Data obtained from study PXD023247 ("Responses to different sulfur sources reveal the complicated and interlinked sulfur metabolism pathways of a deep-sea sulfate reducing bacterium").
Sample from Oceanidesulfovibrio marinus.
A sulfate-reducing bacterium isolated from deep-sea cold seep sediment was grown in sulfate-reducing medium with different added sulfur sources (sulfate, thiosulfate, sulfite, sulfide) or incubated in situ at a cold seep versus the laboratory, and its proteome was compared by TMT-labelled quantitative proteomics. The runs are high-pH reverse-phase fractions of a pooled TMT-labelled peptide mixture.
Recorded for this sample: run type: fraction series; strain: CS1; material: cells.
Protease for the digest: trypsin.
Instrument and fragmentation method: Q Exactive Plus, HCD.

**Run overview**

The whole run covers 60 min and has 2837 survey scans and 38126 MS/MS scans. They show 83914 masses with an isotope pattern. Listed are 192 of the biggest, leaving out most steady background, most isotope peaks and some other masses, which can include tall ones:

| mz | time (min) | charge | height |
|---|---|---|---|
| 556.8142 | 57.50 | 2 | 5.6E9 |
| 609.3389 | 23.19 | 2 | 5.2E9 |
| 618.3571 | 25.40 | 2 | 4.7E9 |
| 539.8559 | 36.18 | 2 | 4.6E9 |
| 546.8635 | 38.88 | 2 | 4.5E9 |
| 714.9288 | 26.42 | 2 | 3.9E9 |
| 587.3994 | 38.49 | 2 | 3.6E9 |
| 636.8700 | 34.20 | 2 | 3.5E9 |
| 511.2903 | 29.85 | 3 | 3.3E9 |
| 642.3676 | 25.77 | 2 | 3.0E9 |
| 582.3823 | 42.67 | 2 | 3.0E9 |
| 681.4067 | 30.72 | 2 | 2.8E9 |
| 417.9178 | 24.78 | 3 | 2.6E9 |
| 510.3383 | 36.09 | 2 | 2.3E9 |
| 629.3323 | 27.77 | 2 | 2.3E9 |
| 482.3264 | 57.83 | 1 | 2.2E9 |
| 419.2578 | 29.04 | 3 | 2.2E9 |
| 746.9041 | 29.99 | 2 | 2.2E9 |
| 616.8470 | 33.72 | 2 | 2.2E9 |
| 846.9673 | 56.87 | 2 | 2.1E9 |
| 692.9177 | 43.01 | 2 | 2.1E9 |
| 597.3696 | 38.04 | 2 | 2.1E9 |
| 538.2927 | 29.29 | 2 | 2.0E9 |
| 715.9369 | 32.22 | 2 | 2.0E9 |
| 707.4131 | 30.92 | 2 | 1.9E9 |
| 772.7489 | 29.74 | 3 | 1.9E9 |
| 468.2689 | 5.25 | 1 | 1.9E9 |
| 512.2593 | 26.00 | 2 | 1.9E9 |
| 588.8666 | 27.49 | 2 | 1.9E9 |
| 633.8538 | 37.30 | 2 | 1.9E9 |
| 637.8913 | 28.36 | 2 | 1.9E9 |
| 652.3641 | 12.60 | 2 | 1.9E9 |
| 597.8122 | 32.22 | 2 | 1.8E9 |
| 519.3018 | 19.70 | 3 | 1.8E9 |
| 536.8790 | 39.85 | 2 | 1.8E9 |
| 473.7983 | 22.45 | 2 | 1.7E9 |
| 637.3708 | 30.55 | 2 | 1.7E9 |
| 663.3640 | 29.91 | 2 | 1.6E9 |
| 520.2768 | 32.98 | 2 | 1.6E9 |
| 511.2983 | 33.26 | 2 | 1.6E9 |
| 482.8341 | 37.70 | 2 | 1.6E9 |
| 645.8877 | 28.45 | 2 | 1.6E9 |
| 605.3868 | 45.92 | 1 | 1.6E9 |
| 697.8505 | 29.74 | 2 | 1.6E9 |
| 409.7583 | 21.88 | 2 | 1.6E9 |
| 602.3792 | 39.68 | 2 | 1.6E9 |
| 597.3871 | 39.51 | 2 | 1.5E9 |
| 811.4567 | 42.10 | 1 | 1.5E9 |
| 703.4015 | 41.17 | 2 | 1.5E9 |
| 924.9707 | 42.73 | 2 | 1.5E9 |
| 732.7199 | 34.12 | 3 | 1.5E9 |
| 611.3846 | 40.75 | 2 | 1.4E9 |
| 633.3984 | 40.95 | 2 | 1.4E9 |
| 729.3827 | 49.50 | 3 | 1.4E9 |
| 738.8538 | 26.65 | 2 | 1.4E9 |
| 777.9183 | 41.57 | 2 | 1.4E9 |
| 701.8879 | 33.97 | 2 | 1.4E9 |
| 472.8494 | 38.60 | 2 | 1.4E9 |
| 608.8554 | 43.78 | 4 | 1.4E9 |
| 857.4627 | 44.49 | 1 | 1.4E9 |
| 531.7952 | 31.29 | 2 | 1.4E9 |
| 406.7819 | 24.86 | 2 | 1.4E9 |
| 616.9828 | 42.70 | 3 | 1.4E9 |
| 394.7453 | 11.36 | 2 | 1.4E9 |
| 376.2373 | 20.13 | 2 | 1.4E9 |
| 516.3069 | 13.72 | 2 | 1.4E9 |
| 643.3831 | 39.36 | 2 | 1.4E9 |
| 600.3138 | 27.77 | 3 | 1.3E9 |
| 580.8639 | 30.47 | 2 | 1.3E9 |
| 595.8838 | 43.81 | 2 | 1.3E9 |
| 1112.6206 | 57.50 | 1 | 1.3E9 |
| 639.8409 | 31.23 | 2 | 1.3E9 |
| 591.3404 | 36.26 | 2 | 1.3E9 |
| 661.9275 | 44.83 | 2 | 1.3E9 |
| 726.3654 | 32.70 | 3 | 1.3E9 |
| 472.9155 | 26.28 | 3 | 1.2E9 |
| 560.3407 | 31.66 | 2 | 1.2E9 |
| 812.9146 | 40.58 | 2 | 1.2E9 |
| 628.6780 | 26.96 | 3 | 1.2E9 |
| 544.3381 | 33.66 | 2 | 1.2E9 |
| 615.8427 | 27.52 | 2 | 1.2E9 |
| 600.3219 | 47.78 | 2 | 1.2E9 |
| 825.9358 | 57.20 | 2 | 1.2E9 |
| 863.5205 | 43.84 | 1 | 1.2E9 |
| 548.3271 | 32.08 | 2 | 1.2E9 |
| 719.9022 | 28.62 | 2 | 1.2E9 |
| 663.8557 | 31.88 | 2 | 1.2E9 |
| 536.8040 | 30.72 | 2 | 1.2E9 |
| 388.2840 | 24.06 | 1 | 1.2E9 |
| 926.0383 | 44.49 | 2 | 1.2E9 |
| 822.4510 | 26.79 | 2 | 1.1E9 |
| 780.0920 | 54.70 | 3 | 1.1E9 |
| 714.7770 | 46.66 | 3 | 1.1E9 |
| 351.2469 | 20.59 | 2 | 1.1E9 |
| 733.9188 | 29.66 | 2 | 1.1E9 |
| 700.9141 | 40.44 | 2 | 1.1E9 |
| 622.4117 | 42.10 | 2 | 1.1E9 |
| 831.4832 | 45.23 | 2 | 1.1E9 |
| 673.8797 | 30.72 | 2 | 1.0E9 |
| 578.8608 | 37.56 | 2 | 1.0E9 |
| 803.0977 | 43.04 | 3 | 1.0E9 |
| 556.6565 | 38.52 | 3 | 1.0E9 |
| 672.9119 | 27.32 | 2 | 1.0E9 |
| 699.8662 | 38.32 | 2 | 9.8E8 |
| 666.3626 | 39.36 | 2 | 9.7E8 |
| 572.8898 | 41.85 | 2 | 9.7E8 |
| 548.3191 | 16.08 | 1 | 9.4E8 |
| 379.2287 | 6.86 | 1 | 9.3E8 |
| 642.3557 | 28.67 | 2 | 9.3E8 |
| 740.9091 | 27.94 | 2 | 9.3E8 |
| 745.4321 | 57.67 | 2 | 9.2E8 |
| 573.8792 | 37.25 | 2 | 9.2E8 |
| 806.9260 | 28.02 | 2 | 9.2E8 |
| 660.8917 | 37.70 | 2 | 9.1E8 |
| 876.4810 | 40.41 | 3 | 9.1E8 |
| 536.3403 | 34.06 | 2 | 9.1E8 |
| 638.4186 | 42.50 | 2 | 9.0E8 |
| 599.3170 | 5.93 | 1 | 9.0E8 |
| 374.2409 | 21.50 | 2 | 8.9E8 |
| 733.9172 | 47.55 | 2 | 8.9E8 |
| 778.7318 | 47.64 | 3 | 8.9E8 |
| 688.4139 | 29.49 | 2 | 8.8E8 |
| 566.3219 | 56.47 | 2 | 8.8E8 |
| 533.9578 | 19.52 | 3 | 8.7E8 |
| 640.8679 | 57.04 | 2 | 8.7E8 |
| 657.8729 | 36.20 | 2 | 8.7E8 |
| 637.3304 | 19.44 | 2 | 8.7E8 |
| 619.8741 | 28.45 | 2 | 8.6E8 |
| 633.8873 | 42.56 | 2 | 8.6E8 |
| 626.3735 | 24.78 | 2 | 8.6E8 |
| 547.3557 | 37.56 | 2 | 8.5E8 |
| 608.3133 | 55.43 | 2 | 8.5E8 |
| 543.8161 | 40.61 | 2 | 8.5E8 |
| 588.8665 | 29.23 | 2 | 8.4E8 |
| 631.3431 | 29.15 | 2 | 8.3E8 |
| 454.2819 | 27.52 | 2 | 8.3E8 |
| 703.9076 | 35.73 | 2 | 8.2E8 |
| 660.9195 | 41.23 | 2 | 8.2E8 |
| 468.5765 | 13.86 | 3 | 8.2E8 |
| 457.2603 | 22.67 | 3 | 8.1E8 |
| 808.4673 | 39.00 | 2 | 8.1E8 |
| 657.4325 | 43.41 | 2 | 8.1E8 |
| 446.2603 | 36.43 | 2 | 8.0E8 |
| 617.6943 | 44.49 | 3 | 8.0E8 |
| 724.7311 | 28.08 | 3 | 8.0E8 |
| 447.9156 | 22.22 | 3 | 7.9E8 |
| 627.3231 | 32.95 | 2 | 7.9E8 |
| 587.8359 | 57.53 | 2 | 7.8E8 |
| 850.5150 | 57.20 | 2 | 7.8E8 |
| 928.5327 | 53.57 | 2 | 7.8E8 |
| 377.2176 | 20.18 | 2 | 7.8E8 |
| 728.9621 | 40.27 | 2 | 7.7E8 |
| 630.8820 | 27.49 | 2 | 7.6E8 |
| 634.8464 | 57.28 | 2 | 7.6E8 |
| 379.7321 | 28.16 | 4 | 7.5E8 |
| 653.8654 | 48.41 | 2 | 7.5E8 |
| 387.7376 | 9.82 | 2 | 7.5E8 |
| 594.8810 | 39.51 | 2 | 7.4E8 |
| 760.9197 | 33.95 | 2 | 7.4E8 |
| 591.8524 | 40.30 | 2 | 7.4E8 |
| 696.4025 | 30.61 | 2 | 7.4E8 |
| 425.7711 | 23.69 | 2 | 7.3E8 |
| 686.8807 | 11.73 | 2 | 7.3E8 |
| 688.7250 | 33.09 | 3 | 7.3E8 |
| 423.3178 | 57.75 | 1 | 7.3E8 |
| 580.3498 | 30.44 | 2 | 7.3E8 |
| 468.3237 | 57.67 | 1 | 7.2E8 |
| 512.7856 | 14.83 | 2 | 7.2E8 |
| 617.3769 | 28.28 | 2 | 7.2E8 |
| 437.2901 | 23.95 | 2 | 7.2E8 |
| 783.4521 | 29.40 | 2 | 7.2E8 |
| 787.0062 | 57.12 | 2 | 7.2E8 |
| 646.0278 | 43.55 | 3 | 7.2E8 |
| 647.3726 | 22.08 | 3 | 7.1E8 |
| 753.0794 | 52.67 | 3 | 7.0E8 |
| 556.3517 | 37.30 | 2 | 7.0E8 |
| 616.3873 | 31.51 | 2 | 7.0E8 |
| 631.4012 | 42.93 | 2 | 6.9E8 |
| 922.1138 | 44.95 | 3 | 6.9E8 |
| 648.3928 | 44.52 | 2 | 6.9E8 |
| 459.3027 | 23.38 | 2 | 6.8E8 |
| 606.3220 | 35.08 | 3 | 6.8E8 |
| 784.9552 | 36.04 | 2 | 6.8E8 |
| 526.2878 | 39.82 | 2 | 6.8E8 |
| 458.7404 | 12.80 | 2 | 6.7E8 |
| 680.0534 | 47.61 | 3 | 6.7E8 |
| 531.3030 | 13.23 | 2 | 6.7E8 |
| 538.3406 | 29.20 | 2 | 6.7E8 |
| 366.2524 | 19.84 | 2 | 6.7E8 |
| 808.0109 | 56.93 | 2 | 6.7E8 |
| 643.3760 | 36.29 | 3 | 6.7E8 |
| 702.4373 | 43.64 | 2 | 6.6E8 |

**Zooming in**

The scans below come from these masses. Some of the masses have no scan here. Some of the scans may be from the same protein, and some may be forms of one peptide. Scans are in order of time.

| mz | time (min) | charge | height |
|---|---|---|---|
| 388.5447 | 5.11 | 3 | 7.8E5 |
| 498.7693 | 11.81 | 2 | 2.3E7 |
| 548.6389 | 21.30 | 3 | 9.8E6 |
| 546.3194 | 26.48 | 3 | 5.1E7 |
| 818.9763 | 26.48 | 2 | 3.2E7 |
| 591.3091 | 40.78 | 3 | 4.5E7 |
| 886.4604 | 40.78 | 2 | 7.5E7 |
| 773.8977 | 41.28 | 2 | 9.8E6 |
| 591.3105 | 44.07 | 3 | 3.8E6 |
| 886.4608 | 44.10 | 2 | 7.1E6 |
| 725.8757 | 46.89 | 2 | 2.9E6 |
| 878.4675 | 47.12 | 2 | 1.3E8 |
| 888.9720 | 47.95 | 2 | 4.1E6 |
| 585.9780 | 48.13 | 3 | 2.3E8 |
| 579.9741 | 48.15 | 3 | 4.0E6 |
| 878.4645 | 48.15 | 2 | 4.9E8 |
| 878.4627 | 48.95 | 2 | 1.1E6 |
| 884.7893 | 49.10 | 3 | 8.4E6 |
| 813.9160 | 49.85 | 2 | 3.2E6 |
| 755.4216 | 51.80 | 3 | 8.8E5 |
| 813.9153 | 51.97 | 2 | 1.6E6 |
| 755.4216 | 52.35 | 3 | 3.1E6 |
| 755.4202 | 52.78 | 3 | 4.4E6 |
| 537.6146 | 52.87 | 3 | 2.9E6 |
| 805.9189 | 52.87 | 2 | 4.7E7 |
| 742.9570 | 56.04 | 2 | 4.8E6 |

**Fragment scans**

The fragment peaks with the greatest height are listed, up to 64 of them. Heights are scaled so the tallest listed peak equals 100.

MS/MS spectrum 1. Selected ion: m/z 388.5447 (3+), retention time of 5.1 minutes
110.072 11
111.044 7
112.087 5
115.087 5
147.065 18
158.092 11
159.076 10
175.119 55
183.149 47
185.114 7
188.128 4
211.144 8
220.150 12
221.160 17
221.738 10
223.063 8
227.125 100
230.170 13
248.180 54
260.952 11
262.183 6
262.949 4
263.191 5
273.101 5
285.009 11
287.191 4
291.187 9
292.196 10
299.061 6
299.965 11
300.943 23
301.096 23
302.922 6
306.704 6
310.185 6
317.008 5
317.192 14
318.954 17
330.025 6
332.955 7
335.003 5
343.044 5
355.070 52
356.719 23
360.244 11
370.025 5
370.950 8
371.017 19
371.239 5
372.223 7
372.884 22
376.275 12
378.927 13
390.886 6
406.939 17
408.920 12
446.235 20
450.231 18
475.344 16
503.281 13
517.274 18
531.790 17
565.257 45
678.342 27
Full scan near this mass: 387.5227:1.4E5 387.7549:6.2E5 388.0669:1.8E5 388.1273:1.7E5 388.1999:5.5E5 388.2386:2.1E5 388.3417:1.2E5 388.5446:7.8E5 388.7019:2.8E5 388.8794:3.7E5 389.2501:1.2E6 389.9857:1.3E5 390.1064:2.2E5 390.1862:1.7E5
Peak labels:
* 175.119 = y1
* 446.235 = y4
* 517.274 = y5
* 317.192 = y3
* 230.170 = intact tag
* 360.244 = a2
* 158.092 = y1-NH3
* 112.087 = Imm-R-NH3
Proposed peptide: [TMT6plex]-TGSTAAEAAR (50%)

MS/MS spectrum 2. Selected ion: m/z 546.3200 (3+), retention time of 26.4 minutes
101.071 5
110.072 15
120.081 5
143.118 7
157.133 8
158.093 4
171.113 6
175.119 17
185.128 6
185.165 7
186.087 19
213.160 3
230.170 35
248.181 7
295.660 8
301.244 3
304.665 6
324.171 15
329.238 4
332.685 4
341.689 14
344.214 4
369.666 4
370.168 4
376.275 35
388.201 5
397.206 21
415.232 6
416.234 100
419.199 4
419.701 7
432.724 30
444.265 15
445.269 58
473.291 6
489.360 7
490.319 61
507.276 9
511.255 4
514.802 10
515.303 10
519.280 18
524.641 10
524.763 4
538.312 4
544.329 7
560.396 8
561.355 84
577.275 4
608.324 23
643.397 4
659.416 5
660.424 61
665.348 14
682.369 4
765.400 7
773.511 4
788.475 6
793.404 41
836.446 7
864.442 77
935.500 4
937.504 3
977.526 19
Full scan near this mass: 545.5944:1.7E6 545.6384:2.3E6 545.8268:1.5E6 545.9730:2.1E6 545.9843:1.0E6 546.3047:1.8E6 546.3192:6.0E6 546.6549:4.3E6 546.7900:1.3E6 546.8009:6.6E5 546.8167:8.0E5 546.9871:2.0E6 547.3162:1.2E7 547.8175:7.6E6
Peak labels:
* 561.355 = y3
* 864.442 = b6
* 660.424 = y4
* 490.319 = y2
* 793.404 = b5
* 376.275 = y1
* 230.170 = intact tag
* 608.324 = b3
* 186.087 = int. GQ
* 977.526 = b7
* 665.348 = b4
* 507.276 = b2
* 157.133 = int. AI-CO
* 185.165 = int. IV-CO
* 143.118 = int. VA-CO
* 544.329 = y3-NH3
* 836.446 = a6
* 185.128 = int. AI
* 473.291 = y2-NH3
* 171.113 = int. VA
* 101.071 = Imm-Q
* 158.093 = int. GQ-CO
* 643.397 = y4-NH3
* 773.511 = y5
* 344.214 = b1
* 213.160 = int. IV
Proposed peptide: [TMT6plex]-NYTGQAIVANK[TMT6plex] (99%)

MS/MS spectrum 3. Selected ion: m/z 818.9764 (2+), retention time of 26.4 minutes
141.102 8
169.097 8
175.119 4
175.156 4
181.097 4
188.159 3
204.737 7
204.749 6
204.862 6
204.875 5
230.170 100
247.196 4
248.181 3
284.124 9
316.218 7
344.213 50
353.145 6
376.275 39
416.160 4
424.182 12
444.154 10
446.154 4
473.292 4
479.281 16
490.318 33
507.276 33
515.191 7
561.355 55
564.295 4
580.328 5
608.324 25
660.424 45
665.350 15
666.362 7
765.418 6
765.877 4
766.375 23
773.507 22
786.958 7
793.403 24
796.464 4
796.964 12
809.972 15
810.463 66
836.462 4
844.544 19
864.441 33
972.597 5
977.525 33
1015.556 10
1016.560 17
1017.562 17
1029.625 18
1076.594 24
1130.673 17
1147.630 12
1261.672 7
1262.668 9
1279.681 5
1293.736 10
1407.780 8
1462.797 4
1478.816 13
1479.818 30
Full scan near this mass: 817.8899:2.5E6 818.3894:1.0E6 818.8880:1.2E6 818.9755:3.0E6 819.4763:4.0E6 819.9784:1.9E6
The same neutral mass as scan 2, in a different charge state and at about the same time. Shared peaks include that scan's b5, b6, b7, y1, y2, y3, y4 and y5.
Peak labels:
* 230.170 = intact tag
* 810.463 = p-NH3++
* 561.355 = y3
* 344.213 = b1
* 660.424 = y4
* 376.275 = y1
* 507.276 = b2
* 977.525 = b7
* 490.318 = y2
* 864.441 = b6
* 608.324 = b3
* 1076.594 = b8
* 793.403 = b5
* 773.507 = y5
* 844.544 = y6
* 1029.625 = y8
* 1130.673 = y9
* 479.281 = a2
* 809.972 = p-H2O++
* 665.350 = b4
* 1147.630 = b9
* 1293.736 = y10
* 1262.668 = b10 isotope
* 1261.672 = b10
* 316.218 = a1
* 972.597 = y7
* 580.328 = a3
* 473.292 = y2-NH3
Proposed peptide: [TMT6plex]-NYTGQAIVANK[TMT6plex] (99%)

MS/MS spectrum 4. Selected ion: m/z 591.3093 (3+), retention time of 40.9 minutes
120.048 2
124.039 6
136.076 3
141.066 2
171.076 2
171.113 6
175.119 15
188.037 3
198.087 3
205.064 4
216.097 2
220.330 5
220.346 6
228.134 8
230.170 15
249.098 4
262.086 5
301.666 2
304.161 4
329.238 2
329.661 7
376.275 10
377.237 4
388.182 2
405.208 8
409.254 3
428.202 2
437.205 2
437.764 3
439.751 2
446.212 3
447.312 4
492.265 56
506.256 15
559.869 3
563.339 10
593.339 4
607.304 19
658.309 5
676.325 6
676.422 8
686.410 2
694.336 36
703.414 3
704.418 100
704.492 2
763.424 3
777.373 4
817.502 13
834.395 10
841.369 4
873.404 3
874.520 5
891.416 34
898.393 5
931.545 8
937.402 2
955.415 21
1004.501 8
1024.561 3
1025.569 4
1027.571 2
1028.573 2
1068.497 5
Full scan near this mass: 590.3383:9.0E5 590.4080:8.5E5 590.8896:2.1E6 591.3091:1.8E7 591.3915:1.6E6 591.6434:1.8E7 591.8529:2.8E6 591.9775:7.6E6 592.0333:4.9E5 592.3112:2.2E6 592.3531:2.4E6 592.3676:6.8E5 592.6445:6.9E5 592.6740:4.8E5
Peak labels:
* 704.418 = b4
* 492.265 = b2
* 694.336 = y6
* 891.416 = y9-CH4SO
* 955.415 = y9
* 607.304 = y5
* 506.256 = y4
* 230.170 = intact tag
* 175.119 = y1
* 817.502 = b5
* 563.339 = a3
* 834.395 = y8-CH4SO
* 1004.501 = y10-CH4SO
* 405.208 = y3
* 228.134 = int. IGG
* 931.545 = b7
* 676.422 = a4
* 171.113 = int. IG
* 676.325 = y6-H2O
* 1068.497 = y10
* 874.520 = b6
* 262.086 = int. GGM[Oxidation]
* 898.393 = y8
* 777.373 = y7-CH4SO
* 377.237 = b1
* 304.161 = y2
* 205.064 = int. GM[Oxidation]
* 841.369 = y7
* 388.182 = y3-NH3
* 686.410 = b4-H2O
* 937.402 = y9-H2O
Proposed peptide: [TMT6plex]-FDVIIGGM[Oxidation]STTTER (99%)

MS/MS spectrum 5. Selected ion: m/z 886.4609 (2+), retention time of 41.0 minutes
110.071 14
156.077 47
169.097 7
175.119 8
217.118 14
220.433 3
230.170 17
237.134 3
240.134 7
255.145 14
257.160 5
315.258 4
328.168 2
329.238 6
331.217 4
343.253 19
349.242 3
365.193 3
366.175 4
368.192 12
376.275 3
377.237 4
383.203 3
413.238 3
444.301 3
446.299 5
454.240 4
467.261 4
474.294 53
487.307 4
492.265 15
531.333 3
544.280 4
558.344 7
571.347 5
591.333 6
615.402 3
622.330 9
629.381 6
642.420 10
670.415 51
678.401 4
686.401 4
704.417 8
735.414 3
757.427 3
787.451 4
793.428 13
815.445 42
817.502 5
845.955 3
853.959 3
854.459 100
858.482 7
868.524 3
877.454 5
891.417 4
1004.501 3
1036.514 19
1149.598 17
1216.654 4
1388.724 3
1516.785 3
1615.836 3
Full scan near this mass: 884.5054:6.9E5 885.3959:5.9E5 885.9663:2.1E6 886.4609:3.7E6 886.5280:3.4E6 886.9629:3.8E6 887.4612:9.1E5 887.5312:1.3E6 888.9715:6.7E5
The same neutral mass as scan 4, in a different charge state and at about the same time. Recurring here: that scan's b1, b2, b4, b5 and y1.
Peak labels:
* 854.459 = p-CH4SO++
* 230.170 = intact tag
* 492.265 = b2
* 175.119 = y1
* 704.417 = b4
* 591.333 = b3
* 817.502 = b5
* 877.454 = p-H2O++
* 1216.654 = y12-CH4SO
* 686.401 = b4-H2O
* 377.237 = b1
* 891.417 = y9-CH4SO
* 1004.501 = y10-CH4SO
* 349.242 = a1
Proposed peptide: [TMT6plex]-FDVIIGGM[Oxidation]STTTER (90%)

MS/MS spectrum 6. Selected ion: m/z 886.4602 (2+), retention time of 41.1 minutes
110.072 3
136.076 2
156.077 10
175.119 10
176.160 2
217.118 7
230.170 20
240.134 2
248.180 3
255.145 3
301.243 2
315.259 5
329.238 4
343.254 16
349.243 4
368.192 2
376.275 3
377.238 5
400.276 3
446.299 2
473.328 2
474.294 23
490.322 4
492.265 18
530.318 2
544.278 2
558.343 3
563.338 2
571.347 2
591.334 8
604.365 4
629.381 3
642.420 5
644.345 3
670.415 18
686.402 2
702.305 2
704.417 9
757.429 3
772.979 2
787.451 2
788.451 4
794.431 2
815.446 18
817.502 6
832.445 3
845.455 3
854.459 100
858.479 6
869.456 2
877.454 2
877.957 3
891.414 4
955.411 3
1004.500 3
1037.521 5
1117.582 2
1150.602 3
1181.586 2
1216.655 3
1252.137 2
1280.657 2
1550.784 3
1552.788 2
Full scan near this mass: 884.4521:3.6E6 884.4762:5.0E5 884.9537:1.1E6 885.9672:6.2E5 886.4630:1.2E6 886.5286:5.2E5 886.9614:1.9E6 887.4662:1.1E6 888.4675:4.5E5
Same neutral mass as scan 4, in a different charge state and at about the same time. The peaks in common include scan 4's b1, b2, b4, b5, y1 and y9.
Peak labels:
* 854.459 = p-CH4SO++
* 230.170 = intact tag
* 492.265 = b2
* 175.119 = y1
* 704.417 = b4
* 591.334 = b3
* 817.502 = b5
* 377.238 = b1
* 891.414 = y9-CH4SO
* 349.243 = a1
* 1216.655 = y12-CH4SO
* 1004.500 = y10-CH4SO
* 877.957 = p-H2O++ isotope
* 955.411 = y9
* 1117.582 = y11-CH4SO
* 877.454 = p-H2O++
* 1280.657 = y12
* 563.338 = a3
* 686.402 = b4-H2O
* 1181.586 = y11
Proposed peptide: [TMT6plex]-FDVIIGGM[Oxidation]STTTER (90%)

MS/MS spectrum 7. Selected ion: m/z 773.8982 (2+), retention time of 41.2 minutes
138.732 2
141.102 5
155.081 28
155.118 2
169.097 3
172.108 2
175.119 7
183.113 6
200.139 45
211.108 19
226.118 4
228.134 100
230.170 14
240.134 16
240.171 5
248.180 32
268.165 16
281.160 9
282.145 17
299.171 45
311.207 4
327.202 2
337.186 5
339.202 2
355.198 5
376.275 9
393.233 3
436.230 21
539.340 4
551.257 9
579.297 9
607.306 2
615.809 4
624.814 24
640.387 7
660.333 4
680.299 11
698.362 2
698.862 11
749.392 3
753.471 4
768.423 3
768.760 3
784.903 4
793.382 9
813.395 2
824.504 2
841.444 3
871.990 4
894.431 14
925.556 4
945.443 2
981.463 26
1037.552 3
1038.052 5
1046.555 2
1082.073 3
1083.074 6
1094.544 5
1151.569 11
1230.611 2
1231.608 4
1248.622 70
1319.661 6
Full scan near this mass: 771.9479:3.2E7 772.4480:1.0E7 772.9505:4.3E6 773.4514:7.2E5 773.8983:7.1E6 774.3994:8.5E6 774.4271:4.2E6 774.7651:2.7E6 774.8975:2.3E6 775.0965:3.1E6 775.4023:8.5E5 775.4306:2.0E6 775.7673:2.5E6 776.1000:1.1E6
Peak labels:
* 228.134 = b2
* 1248.622 = y11
* 299.171 = b3
* 200.139 = a2
* 155.081 = int. PG
* 981.463 = y8
* 624.814 = y11++
* 436.230 = y3
* 211.108 = b2-NH3
* 282.145 = b3-NH3
* 268.165 = int. PGL
* 894.431 = y7
* 1151.569 = y10
* 680.299 = y5
* 551.257 = y4
* 793.382 = y6
* 281.160 = b3-H2O
* 175.119 = y1
* 1319.661 = y12
* 1094.544 = y9
* 141.102 = int. AP-CO
* 355.198 = int. PGLS
* 660.333 = y12++
* 615.809 = y11-H2O++
* 226.118 = int. APG
* 169.097 = int. AP
* 1230.611 = y11-H2O
* 339.202 = int. LAPG
Proposed peptide: NLAPGLSTLEDFNR (99%)

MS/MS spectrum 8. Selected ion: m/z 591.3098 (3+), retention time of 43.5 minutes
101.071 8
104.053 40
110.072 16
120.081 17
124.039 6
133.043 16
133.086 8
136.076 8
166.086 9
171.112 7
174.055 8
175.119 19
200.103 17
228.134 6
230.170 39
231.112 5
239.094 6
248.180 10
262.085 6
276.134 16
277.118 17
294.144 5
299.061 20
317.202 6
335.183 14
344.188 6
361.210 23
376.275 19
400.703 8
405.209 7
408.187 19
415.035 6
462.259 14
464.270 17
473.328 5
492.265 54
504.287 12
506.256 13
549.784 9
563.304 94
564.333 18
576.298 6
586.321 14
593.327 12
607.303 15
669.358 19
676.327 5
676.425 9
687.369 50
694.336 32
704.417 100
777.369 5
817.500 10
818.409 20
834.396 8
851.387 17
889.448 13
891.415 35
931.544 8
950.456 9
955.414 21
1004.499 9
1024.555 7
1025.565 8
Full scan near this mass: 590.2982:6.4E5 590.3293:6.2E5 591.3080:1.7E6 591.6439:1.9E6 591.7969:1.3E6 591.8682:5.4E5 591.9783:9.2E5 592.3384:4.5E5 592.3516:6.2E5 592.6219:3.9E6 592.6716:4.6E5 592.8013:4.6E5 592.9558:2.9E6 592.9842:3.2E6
Same neutral mass as scan 5, in a different charge state, but 3 min later. Shared peaks include scan 5's b2, b4, b5 and y1.
Peak labels:
* 704.417 = b4
* 492.265 = b2
* 104.053 = Imm-M
* 230.170 = intact tag
* 891.415 = y9-CH4SO
* 694.336 = y6
* 955.414 = y9
* 175.119 = y1
* 120.081 = Imm-F
* 464.270 = a2
* 607.303 = y5
* 506.256 = y4
* 817.500 = b5
* 676.425 = a4
* 1004.499 = y10-CH4SO
* 834.396 = y8-CH4SO
* 931.544 = b7
* 405.209 = y3
* 228.134 = int. IGG
* 262.085 = int. GGM[Oxidation]
* 777.369 = y7-CH4SO
* 676.327 = y6-H2O
Proposed peptide: [TMT6plex]-FDVIIGGM[Oxidation]STTTER (99%)

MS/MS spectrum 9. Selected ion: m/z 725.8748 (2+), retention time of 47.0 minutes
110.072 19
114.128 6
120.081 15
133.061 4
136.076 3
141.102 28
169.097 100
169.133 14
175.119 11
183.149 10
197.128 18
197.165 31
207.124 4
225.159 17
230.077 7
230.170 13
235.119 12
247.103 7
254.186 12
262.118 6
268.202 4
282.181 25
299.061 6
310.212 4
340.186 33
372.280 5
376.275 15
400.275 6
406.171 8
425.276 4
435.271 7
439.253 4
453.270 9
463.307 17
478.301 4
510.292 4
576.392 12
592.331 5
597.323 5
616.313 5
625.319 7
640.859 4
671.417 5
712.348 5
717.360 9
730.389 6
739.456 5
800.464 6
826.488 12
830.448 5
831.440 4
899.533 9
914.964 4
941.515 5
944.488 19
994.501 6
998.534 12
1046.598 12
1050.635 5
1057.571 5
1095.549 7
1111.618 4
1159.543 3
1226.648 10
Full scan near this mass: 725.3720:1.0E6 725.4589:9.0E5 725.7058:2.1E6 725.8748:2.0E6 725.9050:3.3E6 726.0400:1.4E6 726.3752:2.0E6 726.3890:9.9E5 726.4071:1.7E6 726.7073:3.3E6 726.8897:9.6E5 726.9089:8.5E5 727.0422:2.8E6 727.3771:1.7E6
Peak labels:
* 944.488 = b7
* 120.081 = Imm-F
* 230.170 = intact tag
* 717.360 = b5
* 247.103 = y2
* 230.077 = y2-NH3
* 830.448 = b6
* 616.313 = b4
* 1057.571 = b8
* 133.061 = y1
Proposed peptide: [TMT6plex]-GDVDTLNIFNN (90%)

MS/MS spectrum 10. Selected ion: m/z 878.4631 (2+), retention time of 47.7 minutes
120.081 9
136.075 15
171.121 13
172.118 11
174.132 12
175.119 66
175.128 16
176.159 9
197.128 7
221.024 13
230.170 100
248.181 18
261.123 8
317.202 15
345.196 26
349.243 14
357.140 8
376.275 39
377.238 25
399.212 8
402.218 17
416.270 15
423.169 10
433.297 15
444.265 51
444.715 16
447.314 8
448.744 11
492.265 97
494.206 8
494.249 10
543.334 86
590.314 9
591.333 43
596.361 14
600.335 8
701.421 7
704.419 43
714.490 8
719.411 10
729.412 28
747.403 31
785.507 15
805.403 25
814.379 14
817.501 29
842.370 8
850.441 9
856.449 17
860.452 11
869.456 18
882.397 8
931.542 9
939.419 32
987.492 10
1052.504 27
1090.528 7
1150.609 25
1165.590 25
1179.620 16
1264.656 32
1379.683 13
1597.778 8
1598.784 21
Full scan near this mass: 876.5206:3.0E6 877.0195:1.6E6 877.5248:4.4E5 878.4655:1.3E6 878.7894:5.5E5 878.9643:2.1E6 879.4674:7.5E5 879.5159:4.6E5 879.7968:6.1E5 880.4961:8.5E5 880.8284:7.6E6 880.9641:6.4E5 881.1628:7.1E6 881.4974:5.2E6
Relative to scan 6, this peptide measures about 15.99 Da lighter. The peaks in common include that scan's b1, b2, b3, b4, b5 and y1. Shifted by that mass: that scan's y9 to 939.419, y11 to 1165.590, y12 to 1264.656.
Peak labels:
* 230.170 = intact tag
* 492.265 = b2
* 175.119 = y1
* 704.419 = b4
* 591.333 = b3
* 1264.656 = y12
* 939.419 = y9
* 817.501 = b5
* 1052.504 = y10
* 1165.590 = y11
* 377.238 = b1
* 869.456 = p-H2O++
* 349.243 = a1
* 1379.683 = y13
* 120.081 = Imm-F
* 931.542 = b7
* 882.397 = y8
Proposed peptide: [TMT6plex]-FDVIIGGMSTTTER (99%)

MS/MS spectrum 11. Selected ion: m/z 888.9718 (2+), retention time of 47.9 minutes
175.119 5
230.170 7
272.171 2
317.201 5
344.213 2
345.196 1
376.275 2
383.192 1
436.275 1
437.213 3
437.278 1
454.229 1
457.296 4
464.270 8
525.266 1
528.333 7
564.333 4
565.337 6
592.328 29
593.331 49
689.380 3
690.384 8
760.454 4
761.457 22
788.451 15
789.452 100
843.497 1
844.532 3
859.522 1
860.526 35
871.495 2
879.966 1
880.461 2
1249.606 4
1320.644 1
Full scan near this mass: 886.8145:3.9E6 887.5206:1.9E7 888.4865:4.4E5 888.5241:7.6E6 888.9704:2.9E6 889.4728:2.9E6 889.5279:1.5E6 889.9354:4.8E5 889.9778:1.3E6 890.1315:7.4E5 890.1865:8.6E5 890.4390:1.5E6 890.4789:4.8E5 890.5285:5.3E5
Peak labels:
* 528.333 = b3
* 230.170 = intact tag
* 175.119 = y1
* 457.296 = b2
* 1249.606 = y11
* 437.213 = y3
* 344.213 = b1
* 880.461 = p-NH3++
* 1320.644 = y12
* 879.966 = p-H2O++
Proposed peptide: [TMT6plex]-NLAPGLSTLEDFN[Deamidated]R (70%)

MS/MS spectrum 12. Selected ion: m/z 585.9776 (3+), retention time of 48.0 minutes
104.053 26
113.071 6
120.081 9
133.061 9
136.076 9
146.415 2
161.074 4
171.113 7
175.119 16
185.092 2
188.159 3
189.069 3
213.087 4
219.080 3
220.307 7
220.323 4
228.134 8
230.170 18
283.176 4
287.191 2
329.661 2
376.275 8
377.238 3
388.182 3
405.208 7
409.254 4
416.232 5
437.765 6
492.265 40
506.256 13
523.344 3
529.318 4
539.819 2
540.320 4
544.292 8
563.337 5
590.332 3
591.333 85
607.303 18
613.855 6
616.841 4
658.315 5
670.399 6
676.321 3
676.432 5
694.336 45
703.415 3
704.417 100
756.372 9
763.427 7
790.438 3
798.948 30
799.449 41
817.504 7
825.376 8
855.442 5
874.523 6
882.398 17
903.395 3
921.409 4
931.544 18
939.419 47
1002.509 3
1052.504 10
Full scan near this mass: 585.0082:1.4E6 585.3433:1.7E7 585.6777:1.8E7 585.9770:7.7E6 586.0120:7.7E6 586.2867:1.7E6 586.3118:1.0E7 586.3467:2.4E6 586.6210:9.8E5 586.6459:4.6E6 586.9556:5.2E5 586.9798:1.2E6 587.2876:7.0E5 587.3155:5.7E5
Same neutral mass as scan 10, in a different charge state and at about the same time. The peaks in common include that scan's b3, b4, b5, b7, y1, y8, y9 and y10.
Peak labels:
* 704.417 = b4
* 591.333 = b3
* 939.419 = y9
* 694.336 = y6
* 492.265 = b2
* 104.053 = Imm-M
* 230.170 = intact tag
* 607.303 = y5
* 931.544 = b7
* 882.398 = y8
* 175.119 = y1
* 506.256 = y4
* 1052.504 = y10
* 120.081 = Imm-F
* 228.134 = int. IGG
* 825.376 = y7
* 171.113 = int. IG
* 405.208 = y3
* 817.504 = b5
* 874.523 = b6
* 563.337 = a3
* 161.074 = int. GM-CO
* 921.409 = y9-H2O
* 219.080 = int. MS
* 189.069 = int. GM
* 388.182 = y3-NH3
* 676.321 = y6-H2O
* 377.238 = b1
Proposed peptide: [TMT6plex]-FDVIIGGMSTTTER (99%)

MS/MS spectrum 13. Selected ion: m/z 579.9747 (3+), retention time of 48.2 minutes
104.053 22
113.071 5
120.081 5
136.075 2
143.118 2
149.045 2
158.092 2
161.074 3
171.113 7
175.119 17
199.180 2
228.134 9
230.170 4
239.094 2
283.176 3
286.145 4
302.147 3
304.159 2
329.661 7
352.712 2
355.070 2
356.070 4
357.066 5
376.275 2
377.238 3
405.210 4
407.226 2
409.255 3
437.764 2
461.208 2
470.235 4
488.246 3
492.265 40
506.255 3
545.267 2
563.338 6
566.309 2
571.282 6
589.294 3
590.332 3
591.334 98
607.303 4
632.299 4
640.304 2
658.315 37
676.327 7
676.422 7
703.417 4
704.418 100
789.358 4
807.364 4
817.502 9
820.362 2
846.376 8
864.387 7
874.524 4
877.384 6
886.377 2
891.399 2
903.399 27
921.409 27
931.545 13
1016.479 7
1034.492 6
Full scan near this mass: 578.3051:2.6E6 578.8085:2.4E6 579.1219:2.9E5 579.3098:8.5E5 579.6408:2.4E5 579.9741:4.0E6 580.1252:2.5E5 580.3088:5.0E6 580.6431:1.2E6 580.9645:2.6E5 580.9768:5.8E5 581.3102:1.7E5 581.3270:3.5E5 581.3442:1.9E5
Relative to scan 12, the neutral mass is about 18.01 Da lighter. Shared peaks include scan 12's b4, b5, b6, b7, y1, y3, y4 and y5. Shifted by that mass: that scan's y6 to 676.327, y7 to 807.364, y8 to 864.387, y9 to 921.409, y10 to 1034.492.
Peak labels:
* 704.418 = b4
* 591.334 = b3
* 492.265 = b2
* 658.315 = y6-H2O
* 903.399 = y9-H2O
* 921.409 = y9
* 104.053 = Imm-M
* 175.119 = y1
* 931.545 = b7
* 228.134 = int. IGG
* 817.502 = b5
* 846.376 = y8-H2O
* 676.327 = y6
* 171.113 = int. IG
* 329.661 = y6-H2O++
* 864.387 = y8
* 676.422 = a4
* 1016.479 = y10-H2O
* 563.338 = a3
* 1034.492 = y10
* 120.081 = Imm-F
* 230.170 = intact tag
* 874.524 = b6
* 789.358 = y7-H2O
* 405.210 = y3
* 807.364 = y7
* 607.303 = y5
* 377.238 = b1
* 506.255 = y4
* 488.246 = y4-H2O
* 589.294 = y5-H2O
* 304.159 = y2
* 461.208 = y9++
* 158.092 = y1-NH3
* 143.118 = int. IG-CO
Proposed peptide: [TMT6plex]-FDVIIGGMS[Dehydrated]TTTER (50%); else [TMT6plex]-FDVIIGGMSTT[Dehydrated]TER (20%); else [TMT6plex]-FDVIIGGMST[Dehydrated]TTER (15%)

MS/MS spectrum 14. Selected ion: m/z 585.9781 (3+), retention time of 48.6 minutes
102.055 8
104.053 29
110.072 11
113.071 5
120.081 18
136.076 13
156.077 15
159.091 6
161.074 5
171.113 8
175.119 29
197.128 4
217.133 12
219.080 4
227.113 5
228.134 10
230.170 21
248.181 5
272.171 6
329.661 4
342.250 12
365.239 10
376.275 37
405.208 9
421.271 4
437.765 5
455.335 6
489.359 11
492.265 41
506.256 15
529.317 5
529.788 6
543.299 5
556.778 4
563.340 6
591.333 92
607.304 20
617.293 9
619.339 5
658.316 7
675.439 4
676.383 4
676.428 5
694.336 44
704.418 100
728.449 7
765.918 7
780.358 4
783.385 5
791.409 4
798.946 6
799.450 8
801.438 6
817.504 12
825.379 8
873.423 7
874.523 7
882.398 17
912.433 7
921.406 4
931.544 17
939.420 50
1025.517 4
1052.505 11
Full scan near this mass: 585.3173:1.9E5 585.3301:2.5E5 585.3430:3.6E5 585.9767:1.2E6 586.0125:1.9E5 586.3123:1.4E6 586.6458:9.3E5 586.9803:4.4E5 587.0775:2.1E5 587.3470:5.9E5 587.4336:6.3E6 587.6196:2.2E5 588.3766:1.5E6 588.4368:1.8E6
Same neutral mass as scan 10, in a different charge state. The peaks in common include that scan's b3, b4, b5, b7, y1, y8, y9 and y10.
Peak labels:
* 704.418 = b4
* 591.333 = b3
* 939.420 = y9
* 694.336 = y6
* 492.265 = b2
* 175.119 = y1
* 104.053 = Imm-M
* 230.170 = intact tag
* 607.304 = y5
* 120.081 = Imm-F
* 931.544 = b7
* 882.398 = y8
* 506.256 = y4
* 817.504 = b5
* 1052.505 = y10
* 228.134 = int. IGG
* 405.208 = y3
* 171.113 = int. IG
* 102.055 = Imm-E
* 825.379 = y7
* 874.523 = b6
* 563.340 = a3
* 219.080 = int. MS
* 921.406 = y9-H2O
Proposed peptide: [TMT6plex]-FDVIIGGMSTTTER (99%)

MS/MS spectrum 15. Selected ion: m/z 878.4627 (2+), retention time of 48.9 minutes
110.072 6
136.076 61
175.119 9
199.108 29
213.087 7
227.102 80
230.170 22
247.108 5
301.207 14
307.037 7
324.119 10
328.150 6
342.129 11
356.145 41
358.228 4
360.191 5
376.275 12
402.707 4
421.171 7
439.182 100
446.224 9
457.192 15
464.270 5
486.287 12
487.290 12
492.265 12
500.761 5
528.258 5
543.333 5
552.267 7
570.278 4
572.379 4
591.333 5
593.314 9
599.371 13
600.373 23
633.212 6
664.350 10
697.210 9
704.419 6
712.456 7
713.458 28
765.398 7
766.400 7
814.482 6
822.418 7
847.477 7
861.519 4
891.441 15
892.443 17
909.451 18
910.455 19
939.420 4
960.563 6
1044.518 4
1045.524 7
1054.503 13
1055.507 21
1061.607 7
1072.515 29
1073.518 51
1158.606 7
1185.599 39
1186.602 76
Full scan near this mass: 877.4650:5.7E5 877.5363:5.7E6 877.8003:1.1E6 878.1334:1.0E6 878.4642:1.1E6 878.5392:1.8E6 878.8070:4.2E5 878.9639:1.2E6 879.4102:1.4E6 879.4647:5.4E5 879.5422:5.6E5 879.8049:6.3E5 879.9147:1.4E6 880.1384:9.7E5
The same neutral mass as scan 12, at another charge. Shared peaks include scan 12's b2, b3, b4, y1 and y9.
Peak labels:
* 230.170 = intact tag
* 492.265 = b2
* 175.119 = y1
* 704.419 = b4
* 591.333 = b3
* 464.270 = a2
* 939.420 = y9
Proposed peptide: [TMT6plex]-FDVIIGGMSTTTER (90%)
Likely co-fragmented peptide: [TMT6plex]-IVFEEITPGM[Oxidation]C[Carbamidomethyl]GC[Carbamidomethyl]/2 at m/z 879.41, with y6 697.210, b5 847.477, b6 960.563, b7 1061.607

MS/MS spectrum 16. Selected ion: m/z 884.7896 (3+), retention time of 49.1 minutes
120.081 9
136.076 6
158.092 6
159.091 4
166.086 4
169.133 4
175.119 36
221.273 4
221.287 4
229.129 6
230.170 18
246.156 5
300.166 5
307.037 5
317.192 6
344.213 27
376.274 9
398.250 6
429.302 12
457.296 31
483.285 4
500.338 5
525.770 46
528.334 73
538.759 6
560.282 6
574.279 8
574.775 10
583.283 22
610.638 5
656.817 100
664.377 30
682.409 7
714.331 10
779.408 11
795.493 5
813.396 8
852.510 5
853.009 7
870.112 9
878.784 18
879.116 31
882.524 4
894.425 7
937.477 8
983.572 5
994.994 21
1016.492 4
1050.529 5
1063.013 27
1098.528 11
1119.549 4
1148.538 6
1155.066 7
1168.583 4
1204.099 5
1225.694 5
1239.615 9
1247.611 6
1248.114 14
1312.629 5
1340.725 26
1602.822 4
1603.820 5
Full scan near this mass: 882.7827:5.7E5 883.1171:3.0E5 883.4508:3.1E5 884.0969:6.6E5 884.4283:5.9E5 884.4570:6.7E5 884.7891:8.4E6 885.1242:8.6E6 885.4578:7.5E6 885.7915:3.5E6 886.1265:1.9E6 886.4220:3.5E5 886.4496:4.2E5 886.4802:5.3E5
Peak labels:
* 656.817 = y11++
* 528.334 = b3
* 525.770 = y9++
* 175.119 = y1
* 879.116 = p-NH3+++
* 457.296 = b2
* 664.377 = y6
* 344.213 = b1
* 1063.013 = y19++
* 1340.725 = b11
* 583.283 = y10++
* 994.994 = b16++
* 230.170 = intact tag
* 878.784 = p-H2O+++
* 429.302 = a2
* 1098.528 = y20++
* 779.408 = y7
* 714.331 = y12++
* 574.775 = y10-NH3++
* 120.081 = Imm-F
* 1239.615 = b21++
* 937.477 = b15++
* 574.279 = y10-H2O++
* 894.425 = y8
* 682.409 = b5
* 1155.066 = y21++
* 158.092 = y1-NH3
* 398.250 = y4-H2O
* 317.192 = y3
* 1148.538 = y10-NH3
* 229.129 = y2-NH3
* 795.493 = b6
* 1050.529 = y9
* 1603.820 = b13 isotope
* 246.156 = y2
* 500.338 = a3
* 1204.099 = b20++
* 983.572 = b8
* 300.166 = y3-NH3
* 1312.629 = y11
* 1225.694 = b10
* 882.524 = b7
* 1602.822 = b13
* 1168.583 = b19++
Proposed peptide: [TMT6plex]-NLAPGLSTLEDFN[Deamidated]RDDFTVAAR (99%)

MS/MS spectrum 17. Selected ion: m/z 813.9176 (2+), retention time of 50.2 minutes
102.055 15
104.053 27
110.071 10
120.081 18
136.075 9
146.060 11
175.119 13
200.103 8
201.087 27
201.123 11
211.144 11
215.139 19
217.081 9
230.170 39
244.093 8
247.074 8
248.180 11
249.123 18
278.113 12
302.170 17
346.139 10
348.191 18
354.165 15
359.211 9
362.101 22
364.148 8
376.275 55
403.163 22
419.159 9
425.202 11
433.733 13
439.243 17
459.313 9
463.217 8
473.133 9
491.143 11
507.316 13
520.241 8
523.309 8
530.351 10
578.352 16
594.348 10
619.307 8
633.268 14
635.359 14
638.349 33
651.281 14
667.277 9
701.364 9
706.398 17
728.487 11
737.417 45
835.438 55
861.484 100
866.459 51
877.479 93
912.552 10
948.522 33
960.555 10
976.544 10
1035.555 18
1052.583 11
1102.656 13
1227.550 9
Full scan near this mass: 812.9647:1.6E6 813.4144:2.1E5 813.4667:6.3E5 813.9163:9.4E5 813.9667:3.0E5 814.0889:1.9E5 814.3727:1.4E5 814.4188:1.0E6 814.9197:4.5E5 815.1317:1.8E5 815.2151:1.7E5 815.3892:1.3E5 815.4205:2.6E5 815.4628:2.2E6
Peak labels:
* 877.479 = y5
* 376.275 = y1
* 230.170 = intact tag
* 104.053 = Imm-M
* 403.163 = b4
* 120.081 = Imm-F
* 348.191 = int. TFV
* 578.352 = y3
* 633.268 = b6-H2O
* 651.281 = b6
* 507.316 = y2
* 976.544 = y6
* 346.139 = int. DTF-H2O
* 463.217 = int. DTFV
* 364.148 = int. DTF
Proposed peptide: VGMDTFVPW[Oxidation]AMK[TMT6plex] (65%); else VGMDTFVPWAM[Oxidation]K[TMT6plex] (30%)

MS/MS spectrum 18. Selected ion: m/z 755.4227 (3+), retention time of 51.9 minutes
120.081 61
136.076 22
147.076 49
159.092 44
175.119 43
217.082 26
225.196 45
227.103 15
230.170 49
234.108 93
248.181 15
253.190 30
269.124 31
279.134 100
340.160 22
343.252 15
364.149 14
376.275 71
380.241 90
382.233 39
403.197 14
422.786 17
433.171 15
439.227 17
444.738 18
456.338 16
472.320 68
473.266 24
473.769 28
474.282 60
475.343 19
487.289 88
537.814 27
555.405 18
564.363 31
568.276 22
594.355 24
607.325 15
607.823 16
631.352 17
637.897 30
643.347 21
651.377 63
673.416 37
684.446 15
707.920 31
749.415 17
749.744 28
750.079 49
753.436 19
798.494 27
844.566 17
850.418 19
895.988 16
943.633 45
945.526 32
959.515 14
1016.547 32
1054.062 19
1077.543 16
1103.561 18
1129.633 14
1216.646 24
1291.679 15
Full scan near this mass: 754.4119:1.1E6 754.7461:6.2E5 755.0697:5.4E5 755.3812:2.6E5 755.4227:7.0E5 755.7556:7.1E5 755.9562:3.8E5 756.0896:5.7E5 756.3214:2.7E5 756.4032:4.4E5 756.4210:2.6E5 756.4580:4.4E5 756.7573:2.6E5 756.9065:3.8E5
Peak labels:
* 380.241 = b3++
* 487.289 = b5++
* 651.377 = b8++
* 120.081 = Imm-F
* 474.282 = y3
* 750.079 = p-NH3+++ isotope
* 230.170 = intact tag
* 159.092 = Imm-W
* 175.119 = y1
* 707.920 = b9++
* 749.744 = p-NH3+++
* 537.814 = b6++
* 594.355 = b7++
* 850.418 = y6
* 749.415 = p-H2O+++
* 895.988 = b12++
* 1077.543 = y8
* 1291.679 = y10
Proposed peptide: [TMT6plex]-K[TMT6plex]GDVDTLNIFNN[Deamidated]WIR (95%); else [TMT6plex]-K[TMT6plex]GDVDTLNIFN[Deamidated]NWIR (5%)

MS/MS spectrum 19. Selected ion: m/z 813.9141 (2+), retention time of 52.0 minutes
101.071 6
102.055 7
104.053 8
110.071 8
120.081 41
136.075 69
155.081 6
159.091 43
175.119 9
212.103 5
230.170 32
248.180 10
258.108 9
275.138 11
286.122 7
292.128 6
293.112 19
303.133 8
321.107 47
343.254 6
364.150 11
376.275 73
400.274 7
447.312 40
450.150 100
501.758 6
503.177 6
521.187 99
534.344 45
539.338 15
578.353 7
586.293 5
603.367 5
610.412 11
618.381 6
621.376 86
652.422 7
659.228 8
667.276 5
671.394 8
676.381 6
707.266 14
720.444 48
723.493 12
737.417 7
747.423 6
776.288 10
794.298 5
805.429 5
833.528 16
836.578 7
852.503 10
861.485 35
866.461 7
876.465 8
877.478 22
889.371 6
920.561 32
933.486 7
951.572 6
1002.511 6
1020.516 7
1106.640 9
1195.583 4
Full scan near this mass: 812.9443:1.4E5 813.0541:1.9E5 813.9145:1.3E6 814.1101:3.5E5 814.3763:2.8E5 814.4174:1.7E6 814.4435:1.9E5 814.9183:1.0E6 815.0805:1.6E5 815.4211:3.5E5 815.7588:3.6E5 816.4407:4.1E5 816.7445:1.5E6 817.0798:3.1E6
Peak labels:
* 376.275 = y1
* 159.091 = Imm-W
* 120.081 = Imm-F
* 861.485 = y5
* 230.170 = intact tag
* 104.053 = Imm-M
* 286.122 = b3-H2O
* 578.353 = y3
* 667.276 = b6
Proposed peptide: VGM[Oxidation]DTFVPWAMK[TMT6plex] (40%)

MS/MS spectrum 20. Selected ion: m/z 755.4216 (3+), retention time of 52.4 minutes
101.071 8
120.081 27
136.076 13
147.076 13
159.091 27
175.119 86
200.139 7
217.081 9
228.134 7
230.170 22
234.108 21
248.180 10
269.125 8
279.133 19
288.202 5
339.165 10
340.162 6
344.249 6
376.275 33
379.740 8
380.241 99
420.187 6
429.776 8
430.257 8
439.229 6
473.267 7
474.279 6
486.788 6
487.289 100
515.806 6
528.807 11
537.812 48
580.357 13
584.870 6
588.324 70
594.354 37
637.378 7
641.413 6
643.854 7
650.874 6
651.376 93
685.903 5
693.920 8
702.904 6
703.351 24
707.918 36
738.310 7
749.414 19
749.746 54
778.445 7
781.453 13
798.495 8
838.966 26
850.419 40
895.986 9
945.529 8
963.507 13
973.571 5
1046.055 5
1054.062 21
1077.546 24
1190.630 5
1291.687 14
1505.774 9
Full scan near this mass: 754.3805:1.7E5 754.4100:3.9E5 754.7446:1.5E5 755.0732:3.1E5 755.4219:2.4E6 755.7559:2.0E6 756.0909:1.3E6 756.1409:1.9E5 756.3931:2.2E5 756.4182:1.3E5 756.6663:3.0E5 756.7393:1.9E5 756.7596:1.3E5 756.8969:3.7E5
Same precursor as scan 18. A modification may sit on another residue here, which would move the fragments between the two sites. The peaks in common include scan 18's b8++, b9++, b12++, y1, y3, y6, y8 and y10.
Peak labels:
* 487.289 = b5++
* 380.241 = b3++
* 651.376 = b8++
* 175.119 = y1
* 588.324 = y4
* 749.746 = p-NH3+++
* 537.812 = b6++
* 850.419 = y6
* 594.354 = b7++
* 707.918 = b9++
* 159.091 = Imm-W
* 120.081 = Imm-F
* 838.966 = b11++
* 1077.546 = y8
* 703.351 = y5
* 230.170 = intact tag
* 749.414 = p-H2O+++
* 1291.687 = y10
* 781.453 = b10++
* 963.507 = y7
* 528.807 = b6-H2O++
* 217.081 = int. DT
* 895.986 = b12++
* 1505.774 = y12
* 429.776 = b4++
* 228.134 = int. LN
* 200.139 = int. LN-CO
* 474.279 = y3
* 1190.630 = y9
* 288.202 = y2
* 973.571 = b5
Proposed peptide: [TMT6plex]-K[TMT6plex]GDVDTLNIFN[Deamidated]NWIR (99%)

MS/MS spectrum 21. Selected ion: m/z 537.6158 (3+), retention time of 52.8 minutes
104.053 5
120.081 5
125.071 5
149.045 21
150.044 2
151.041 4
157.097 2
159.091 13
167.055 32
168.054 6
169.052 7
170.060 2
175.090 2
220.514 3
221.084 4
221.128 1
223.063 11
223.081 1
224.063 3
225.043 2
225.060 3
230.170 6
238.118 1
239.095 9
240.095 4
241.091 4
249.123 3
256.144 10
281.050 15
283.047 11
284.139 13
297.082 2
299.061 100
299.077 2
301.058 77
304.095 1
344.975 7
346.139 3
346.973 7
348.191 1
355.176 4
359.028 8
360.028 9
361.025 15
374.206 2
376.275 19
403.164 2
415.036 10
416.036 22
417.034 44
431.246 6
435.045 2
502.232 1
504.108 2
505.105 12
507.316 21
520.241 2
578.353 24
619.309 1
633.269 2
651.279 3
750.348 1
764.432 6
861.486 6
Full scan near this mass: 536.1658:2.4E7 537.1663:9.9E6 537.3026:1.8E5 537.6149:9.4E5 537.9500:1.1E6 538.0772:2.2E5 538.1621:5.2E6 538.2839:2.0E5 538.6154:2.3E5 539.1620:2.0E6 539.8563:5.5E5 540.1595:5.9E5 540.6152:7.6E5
Peak labels:
* 578.353 = y3
* 507.316 = y2
* 376.275 = y1
* 159.091 = Imm-W
* 230.170 = intact tag
* 861.486 = y5
* 431.246 = y5++
* 764.432 = y4
* 120.081 = Imm-F
* 104.053 = Imm-M
* 651.279 = b6
* 403.164 = b4
* 633.269 = b6-H2O
* 157.097 = b2
* 374.206 = y4-NH3++
* 750.348 = b7
Proposed peptide: VGMDTFVPWAMK[TMT6plex] (99%)

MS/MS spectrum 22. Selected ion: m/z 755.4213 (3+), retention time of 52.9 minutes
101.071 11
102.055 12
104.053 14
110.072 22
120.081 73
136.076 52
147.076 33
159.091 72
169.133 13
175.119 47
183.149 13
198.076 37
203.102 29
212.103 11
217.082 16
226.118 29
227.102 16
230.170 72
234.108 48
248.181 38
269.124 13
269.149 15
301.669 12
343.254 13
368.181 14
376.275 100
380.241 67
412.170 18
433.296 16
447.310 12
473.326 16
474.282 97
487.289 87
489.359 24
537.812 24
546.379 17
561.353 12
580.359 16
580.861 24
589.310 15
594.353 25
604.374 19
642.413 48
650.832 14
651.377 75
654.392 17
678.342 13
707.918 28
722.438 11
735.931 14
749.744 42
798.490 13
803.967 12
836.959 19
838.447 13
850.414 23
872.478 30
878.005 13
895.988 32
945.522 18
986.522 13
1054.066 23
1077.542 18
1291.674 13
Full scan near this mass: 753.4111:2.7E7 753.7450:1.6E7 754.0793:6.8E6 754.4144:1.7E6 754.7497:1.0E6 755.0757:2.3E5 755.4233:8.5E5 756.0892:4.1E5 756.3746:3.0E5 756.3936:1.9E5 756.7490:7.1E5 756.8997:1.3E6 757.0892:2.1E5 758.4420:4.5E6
The same precursor as scan 20. A modification may sit on another residue here, which would move the fragments between the two sites. Recurring here: that scan's b8++, b9++, b12++, y1, y3, y6, y8 and y10.
Peak labels:
* 474.282 = y3
* 487.289 = b5++
* 651.377 = b8++
* 120.081 = Imm-F
* 230.170 = intact tag
* 159.091 = Imm-W
* 380.241 = b3++
* 175.119 = y1
* 749.744 = p-NH3+++
* 895.988 = b12++
* 707.918 = b9++
* 594.353 = b7++
* 537.812 = b6++
* 850.414 = y6
* 1077.542 = y8
* 217.082 = int. DT
* 589.310 = y4
* 1291.674 = y10
Proposed peptide: [TMT6plex]-K[TMT6plex]GDVDTLNIFNN[Deamidated]WIR (98%)

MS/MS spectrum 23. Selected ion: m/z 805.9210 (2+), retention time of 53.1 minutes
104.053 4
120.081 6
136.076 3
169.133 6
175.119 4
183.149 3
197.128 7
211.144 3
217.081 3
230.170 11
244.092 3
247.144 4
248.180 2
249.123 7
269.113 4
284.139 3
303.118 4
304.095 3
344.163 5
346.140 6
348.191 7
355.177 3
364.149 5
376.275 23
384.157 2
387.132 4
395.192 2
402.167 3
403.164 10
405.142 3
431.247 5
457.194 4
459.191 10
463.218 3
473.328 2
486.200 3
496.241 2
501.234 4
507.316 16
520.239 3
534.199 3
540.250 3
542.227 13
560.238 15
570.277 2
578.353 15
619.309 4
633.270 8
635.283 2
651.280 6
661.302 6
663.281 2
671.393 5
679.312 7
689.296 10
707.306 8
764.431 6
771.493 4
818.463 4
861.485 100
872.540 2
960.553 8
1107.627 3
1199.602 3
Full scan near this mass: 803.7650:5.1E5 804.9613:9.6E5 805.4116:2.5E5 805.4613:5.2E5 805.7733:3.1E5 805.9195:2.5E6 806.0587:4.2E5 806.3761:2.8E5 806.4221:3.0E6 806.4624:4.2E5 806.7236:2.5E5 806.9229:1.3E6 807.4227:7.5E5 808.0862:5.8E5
Same neutral mass as scan 21, at another charge and at about the same time. Shared peaks include scan 21's b4, b6, y1, y2, y3, y4 and y5.
Peak labels:
* 861.485 = y5
* 376.275 = y1
* 507.316 = y2
* 578.353 = y3
* 230.170 = intact tag
* 403.164 = b4
* 960.553 = y6
* 633.270 = b6-H2O
* 249.123 = int. TF
* 197.128 = int. VP
* 348.191 = int. TFV
* 346.140 = int. DTF-H2O
* 651.280 = b6
* 764.431 = y4
* 120.081 = Imm-F
* 169.133 = int. VP-CO
* 364.149 = int. DTF
* 104.053 = Imm-M
* 247.144 = int. FV
* 284.139 = int. PW
* 463.218 = int. DTFV
* 355.177 = int. PWA
* 405.142 = int. GMDT
* 1107.627 = y7
* 217.081 = int. DT
* 304.095 = int. GMD
* 486.200 = b5-H2O
Proposed peptide: VGMDTFVPWAMK[TMT6plex] (99%)

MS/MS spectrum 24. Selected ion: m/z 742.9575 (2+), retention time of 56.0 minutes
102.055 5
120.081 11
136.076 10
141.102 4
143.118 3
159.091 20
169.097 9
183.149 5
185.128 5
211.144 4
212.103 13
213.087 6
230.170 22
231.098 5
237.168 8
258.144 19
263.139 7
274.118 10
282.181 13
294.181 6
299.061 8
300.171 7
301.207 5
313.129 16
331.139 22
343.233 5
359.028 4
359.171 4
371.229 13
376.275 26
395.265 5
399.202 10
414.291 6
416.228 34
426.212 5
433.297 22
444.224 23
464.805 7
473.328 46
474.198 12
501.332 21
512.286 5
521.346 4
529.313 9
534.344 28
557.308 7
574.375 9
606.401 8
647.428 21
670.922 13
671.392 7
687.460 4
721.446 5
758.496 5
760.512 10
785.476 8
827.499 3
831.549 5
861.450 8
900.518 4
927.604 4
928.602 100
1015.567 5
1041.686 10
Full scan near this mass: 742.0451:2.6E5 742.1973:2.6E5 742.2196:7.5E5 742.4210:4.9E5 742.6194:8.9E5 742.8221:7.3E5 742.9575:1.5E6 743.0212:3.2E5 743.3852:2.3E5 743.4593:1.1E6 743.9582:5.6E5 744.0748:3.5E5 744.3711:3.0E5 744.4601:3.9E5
Peak labels:
* 928.602 = y7
* 416.228 = a4
* 534.344 = y3
* 376.275 = y1
* 444.224 = b4
* 433.297 = y2
* 230.170 = intact tag
* 331.139 = b3
* 647.428 = y4
* 159.091 = Imm-W
* 258.144 = int. SGI
* 313.129 = b3-H2O
* 282.181 = int. IPA
* 371.229 = int. SGII
* 1041.686 = y8
* 760.512 = y5
* 274.118 = b2
* 169.097 = int. PA
* 529.313 = a5
* 606.401 = y10++
* 557.308 = b5
* 464.805 = y7++
* 426.212 = b4-H2O
* 183.149 = int. IP-CO
* 395.265 = int. IIPA
* 831.549 = y6
* 185.128 = int. AL
* 211.144 = int. IP
* 521.346 = y8++
* 141.102 = int. PA-CO
Proposed peptide: WSGIIPALLTGK[TMT6plex] (99%)

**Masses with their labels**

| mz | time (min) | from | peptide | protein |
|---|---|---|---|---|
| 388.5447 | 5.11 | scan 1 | [TMT6plex]-TGSTAAEAAR (uncertain) | Amino acid ABC transporter substrate-binding protein (A0A6P1ZCS0), if the peptide is right |
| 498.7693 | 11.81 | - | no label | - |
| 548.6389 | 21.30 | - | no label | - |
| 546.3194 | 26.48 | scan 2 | [TMT6plex]-NYTGQAIVANK[TMT6plex] | Amino acid ABC transporter substrate-binding protein (A0A6P1ZCS0) |
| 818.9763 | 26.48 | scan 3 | [TMT6plex]-NYTGQAIVANK[TMT6plex] | Amino acid ABC transporter substrate-binding protein (A0A6P1ZCS0) |
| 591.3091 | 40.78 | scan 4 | [TMT6plex]-FDVIIGGM[Oxidation]STTTER | Amino acid ABC transporter substrate-binding protein (A0A6P1ZCS0) |
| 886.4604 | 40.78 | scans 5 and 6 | [TMT6plex]-FDVIIGGM[Oxidation]STTTER | Amino acid ABC transporter substrate-binding protein (A0A6P1ZCS0) |
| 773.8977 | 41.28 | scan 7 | NLAPGLSTLEDFNR | Amino acid ABC transporter substrate-binding protein (A0A6P1ZCS0) |
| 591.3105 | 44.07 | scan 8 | [TMT6plex]-FDVIIGGM[Oxidation]STTTER | Amino acid ABC transporter substrate-binding protein (A0A6P1ZCS0) |
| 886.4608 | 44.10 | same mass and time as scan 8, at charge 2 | [TMT6plex]-FDVIIGGM[Oxidation]STTTER | Amino acid ABC transporter substrate-binding protein (A0A6P1ZCS0) |
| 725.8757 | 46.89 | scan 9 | [TMT6plex]-GDVDTLNIFNN | Amino acid ABC transporter substrate-binding protein (A0A6P1ZCS0) |
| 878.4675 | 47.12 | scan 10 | [TMT6plex]-FDVIIGGMSTTTER | Amino acid ABC transporter substrate-binding protein (A0A6P1ZCS0) |
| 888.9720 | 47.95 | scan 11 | [TMT6plex]-NLAPGLSTLEDFN[Deamidated]R (uncertain) | Amino acid ABC transporter substrate-binding protein (A0A6P1ZCS0), if the peptide is right |
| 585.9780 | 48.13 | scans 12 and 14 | [TMT6plex]-FDVIIGGMSTTTER | Amino acid ABC transporter substrate-binding protein (A0A6P1ZCS0) |
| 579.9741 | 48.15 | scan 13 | [TMT6plex]-FDVIIGGMS[Dehydrated]TTTER (site uncertain) | Amino acid ABC transporter substrate-binding protein (A0A6P1ZCS0) |
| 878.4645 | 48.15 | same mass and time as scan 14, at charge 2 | [TMT6plex]-FDVIIGGMSTTTER | Amino acid ABC transporter substrate-binding protein (A0A6P1ZCS0) |
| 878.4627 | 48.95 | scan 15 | [TMT6plex]-FDVIIGGMSTTTER | Amino acid ABC transporter substrate-binding protein (A0A6P1ZCS0) |
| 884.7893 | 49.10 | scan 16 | [TMT6plex]-NLAPGLSTLEDFN[Deamidated]RDDFTVAAR | Amino acid ABC transporter substrate-binding protein (A0A6P1ZCS0) |
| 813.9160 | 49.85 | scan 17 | VGMDTFVPW[Oxidation]AMK[TMT6plex] (site uncertain) | Amino acid ABC transporter substrate-binding protein (A0A6P1ZCS0) |
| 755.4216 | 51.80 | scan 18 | [TMT6plex]-K[TMT6plex]GDVDTLNIFNN[Deamidated]WIR (site uncertain) | Amino acid ABC transporter substrate-binding protein (A0A6P1ZCS0) |
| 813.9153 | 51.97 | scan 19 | VGM[Oxidation]DTFVPWAMK[TMT6plex] (only a guess) | Amino acid ABC transporter substrate-binding protein (A0A6P1ZCS0), if the peptide is right |
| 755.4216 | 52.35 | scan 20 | [TMT6plex]-K[TMT6plex]GDVDTLNIFN[Deamidated]NWIR | Amino acid ABC transporter substrate-binding protein (A0A6P1ZCS0) |
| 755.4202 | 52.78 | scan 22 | [TMT6plex]-K[TMT6plex]GDVDTLNIFNN[Deamidated]WIR | Amino acid ABC transporter substrate-binding protein (A0A6P1ZCS0) |
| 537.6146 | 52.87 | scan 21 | VGMDTFVPWAMK[TMT6plex] | Amino acid ABC transporter substrate-binding protein (A0A6P1ZCS0) |
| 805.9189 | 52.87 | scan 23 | VGMDTFVPWAMK[TMT6plex] | Amino acid ABC transporter substrate-binding protein (A0A6P1ZCS0) |
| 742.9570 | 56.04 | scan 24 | WSGIIPALLTGK[TMT6plex] | Amino acid ABC transporter substrate-binding protein (A0A6P1ZCS0) |

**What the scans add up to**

- Scans 2, 3, 4, 5, 6, 7, 8, 9, 10, 12, 13, 14, 15, 16, 17, 18, 20, 21, 22, 23 and 24: 8 peptides of Amino acid ABC transporter substrate-binding protein (DQK91_17565, A0A6P1ZCS0). These scans cover residues 50-61, 93-118, 129-161 and 237-251 of its 277 residues. Scans 1, 11 and 19 may belong here too.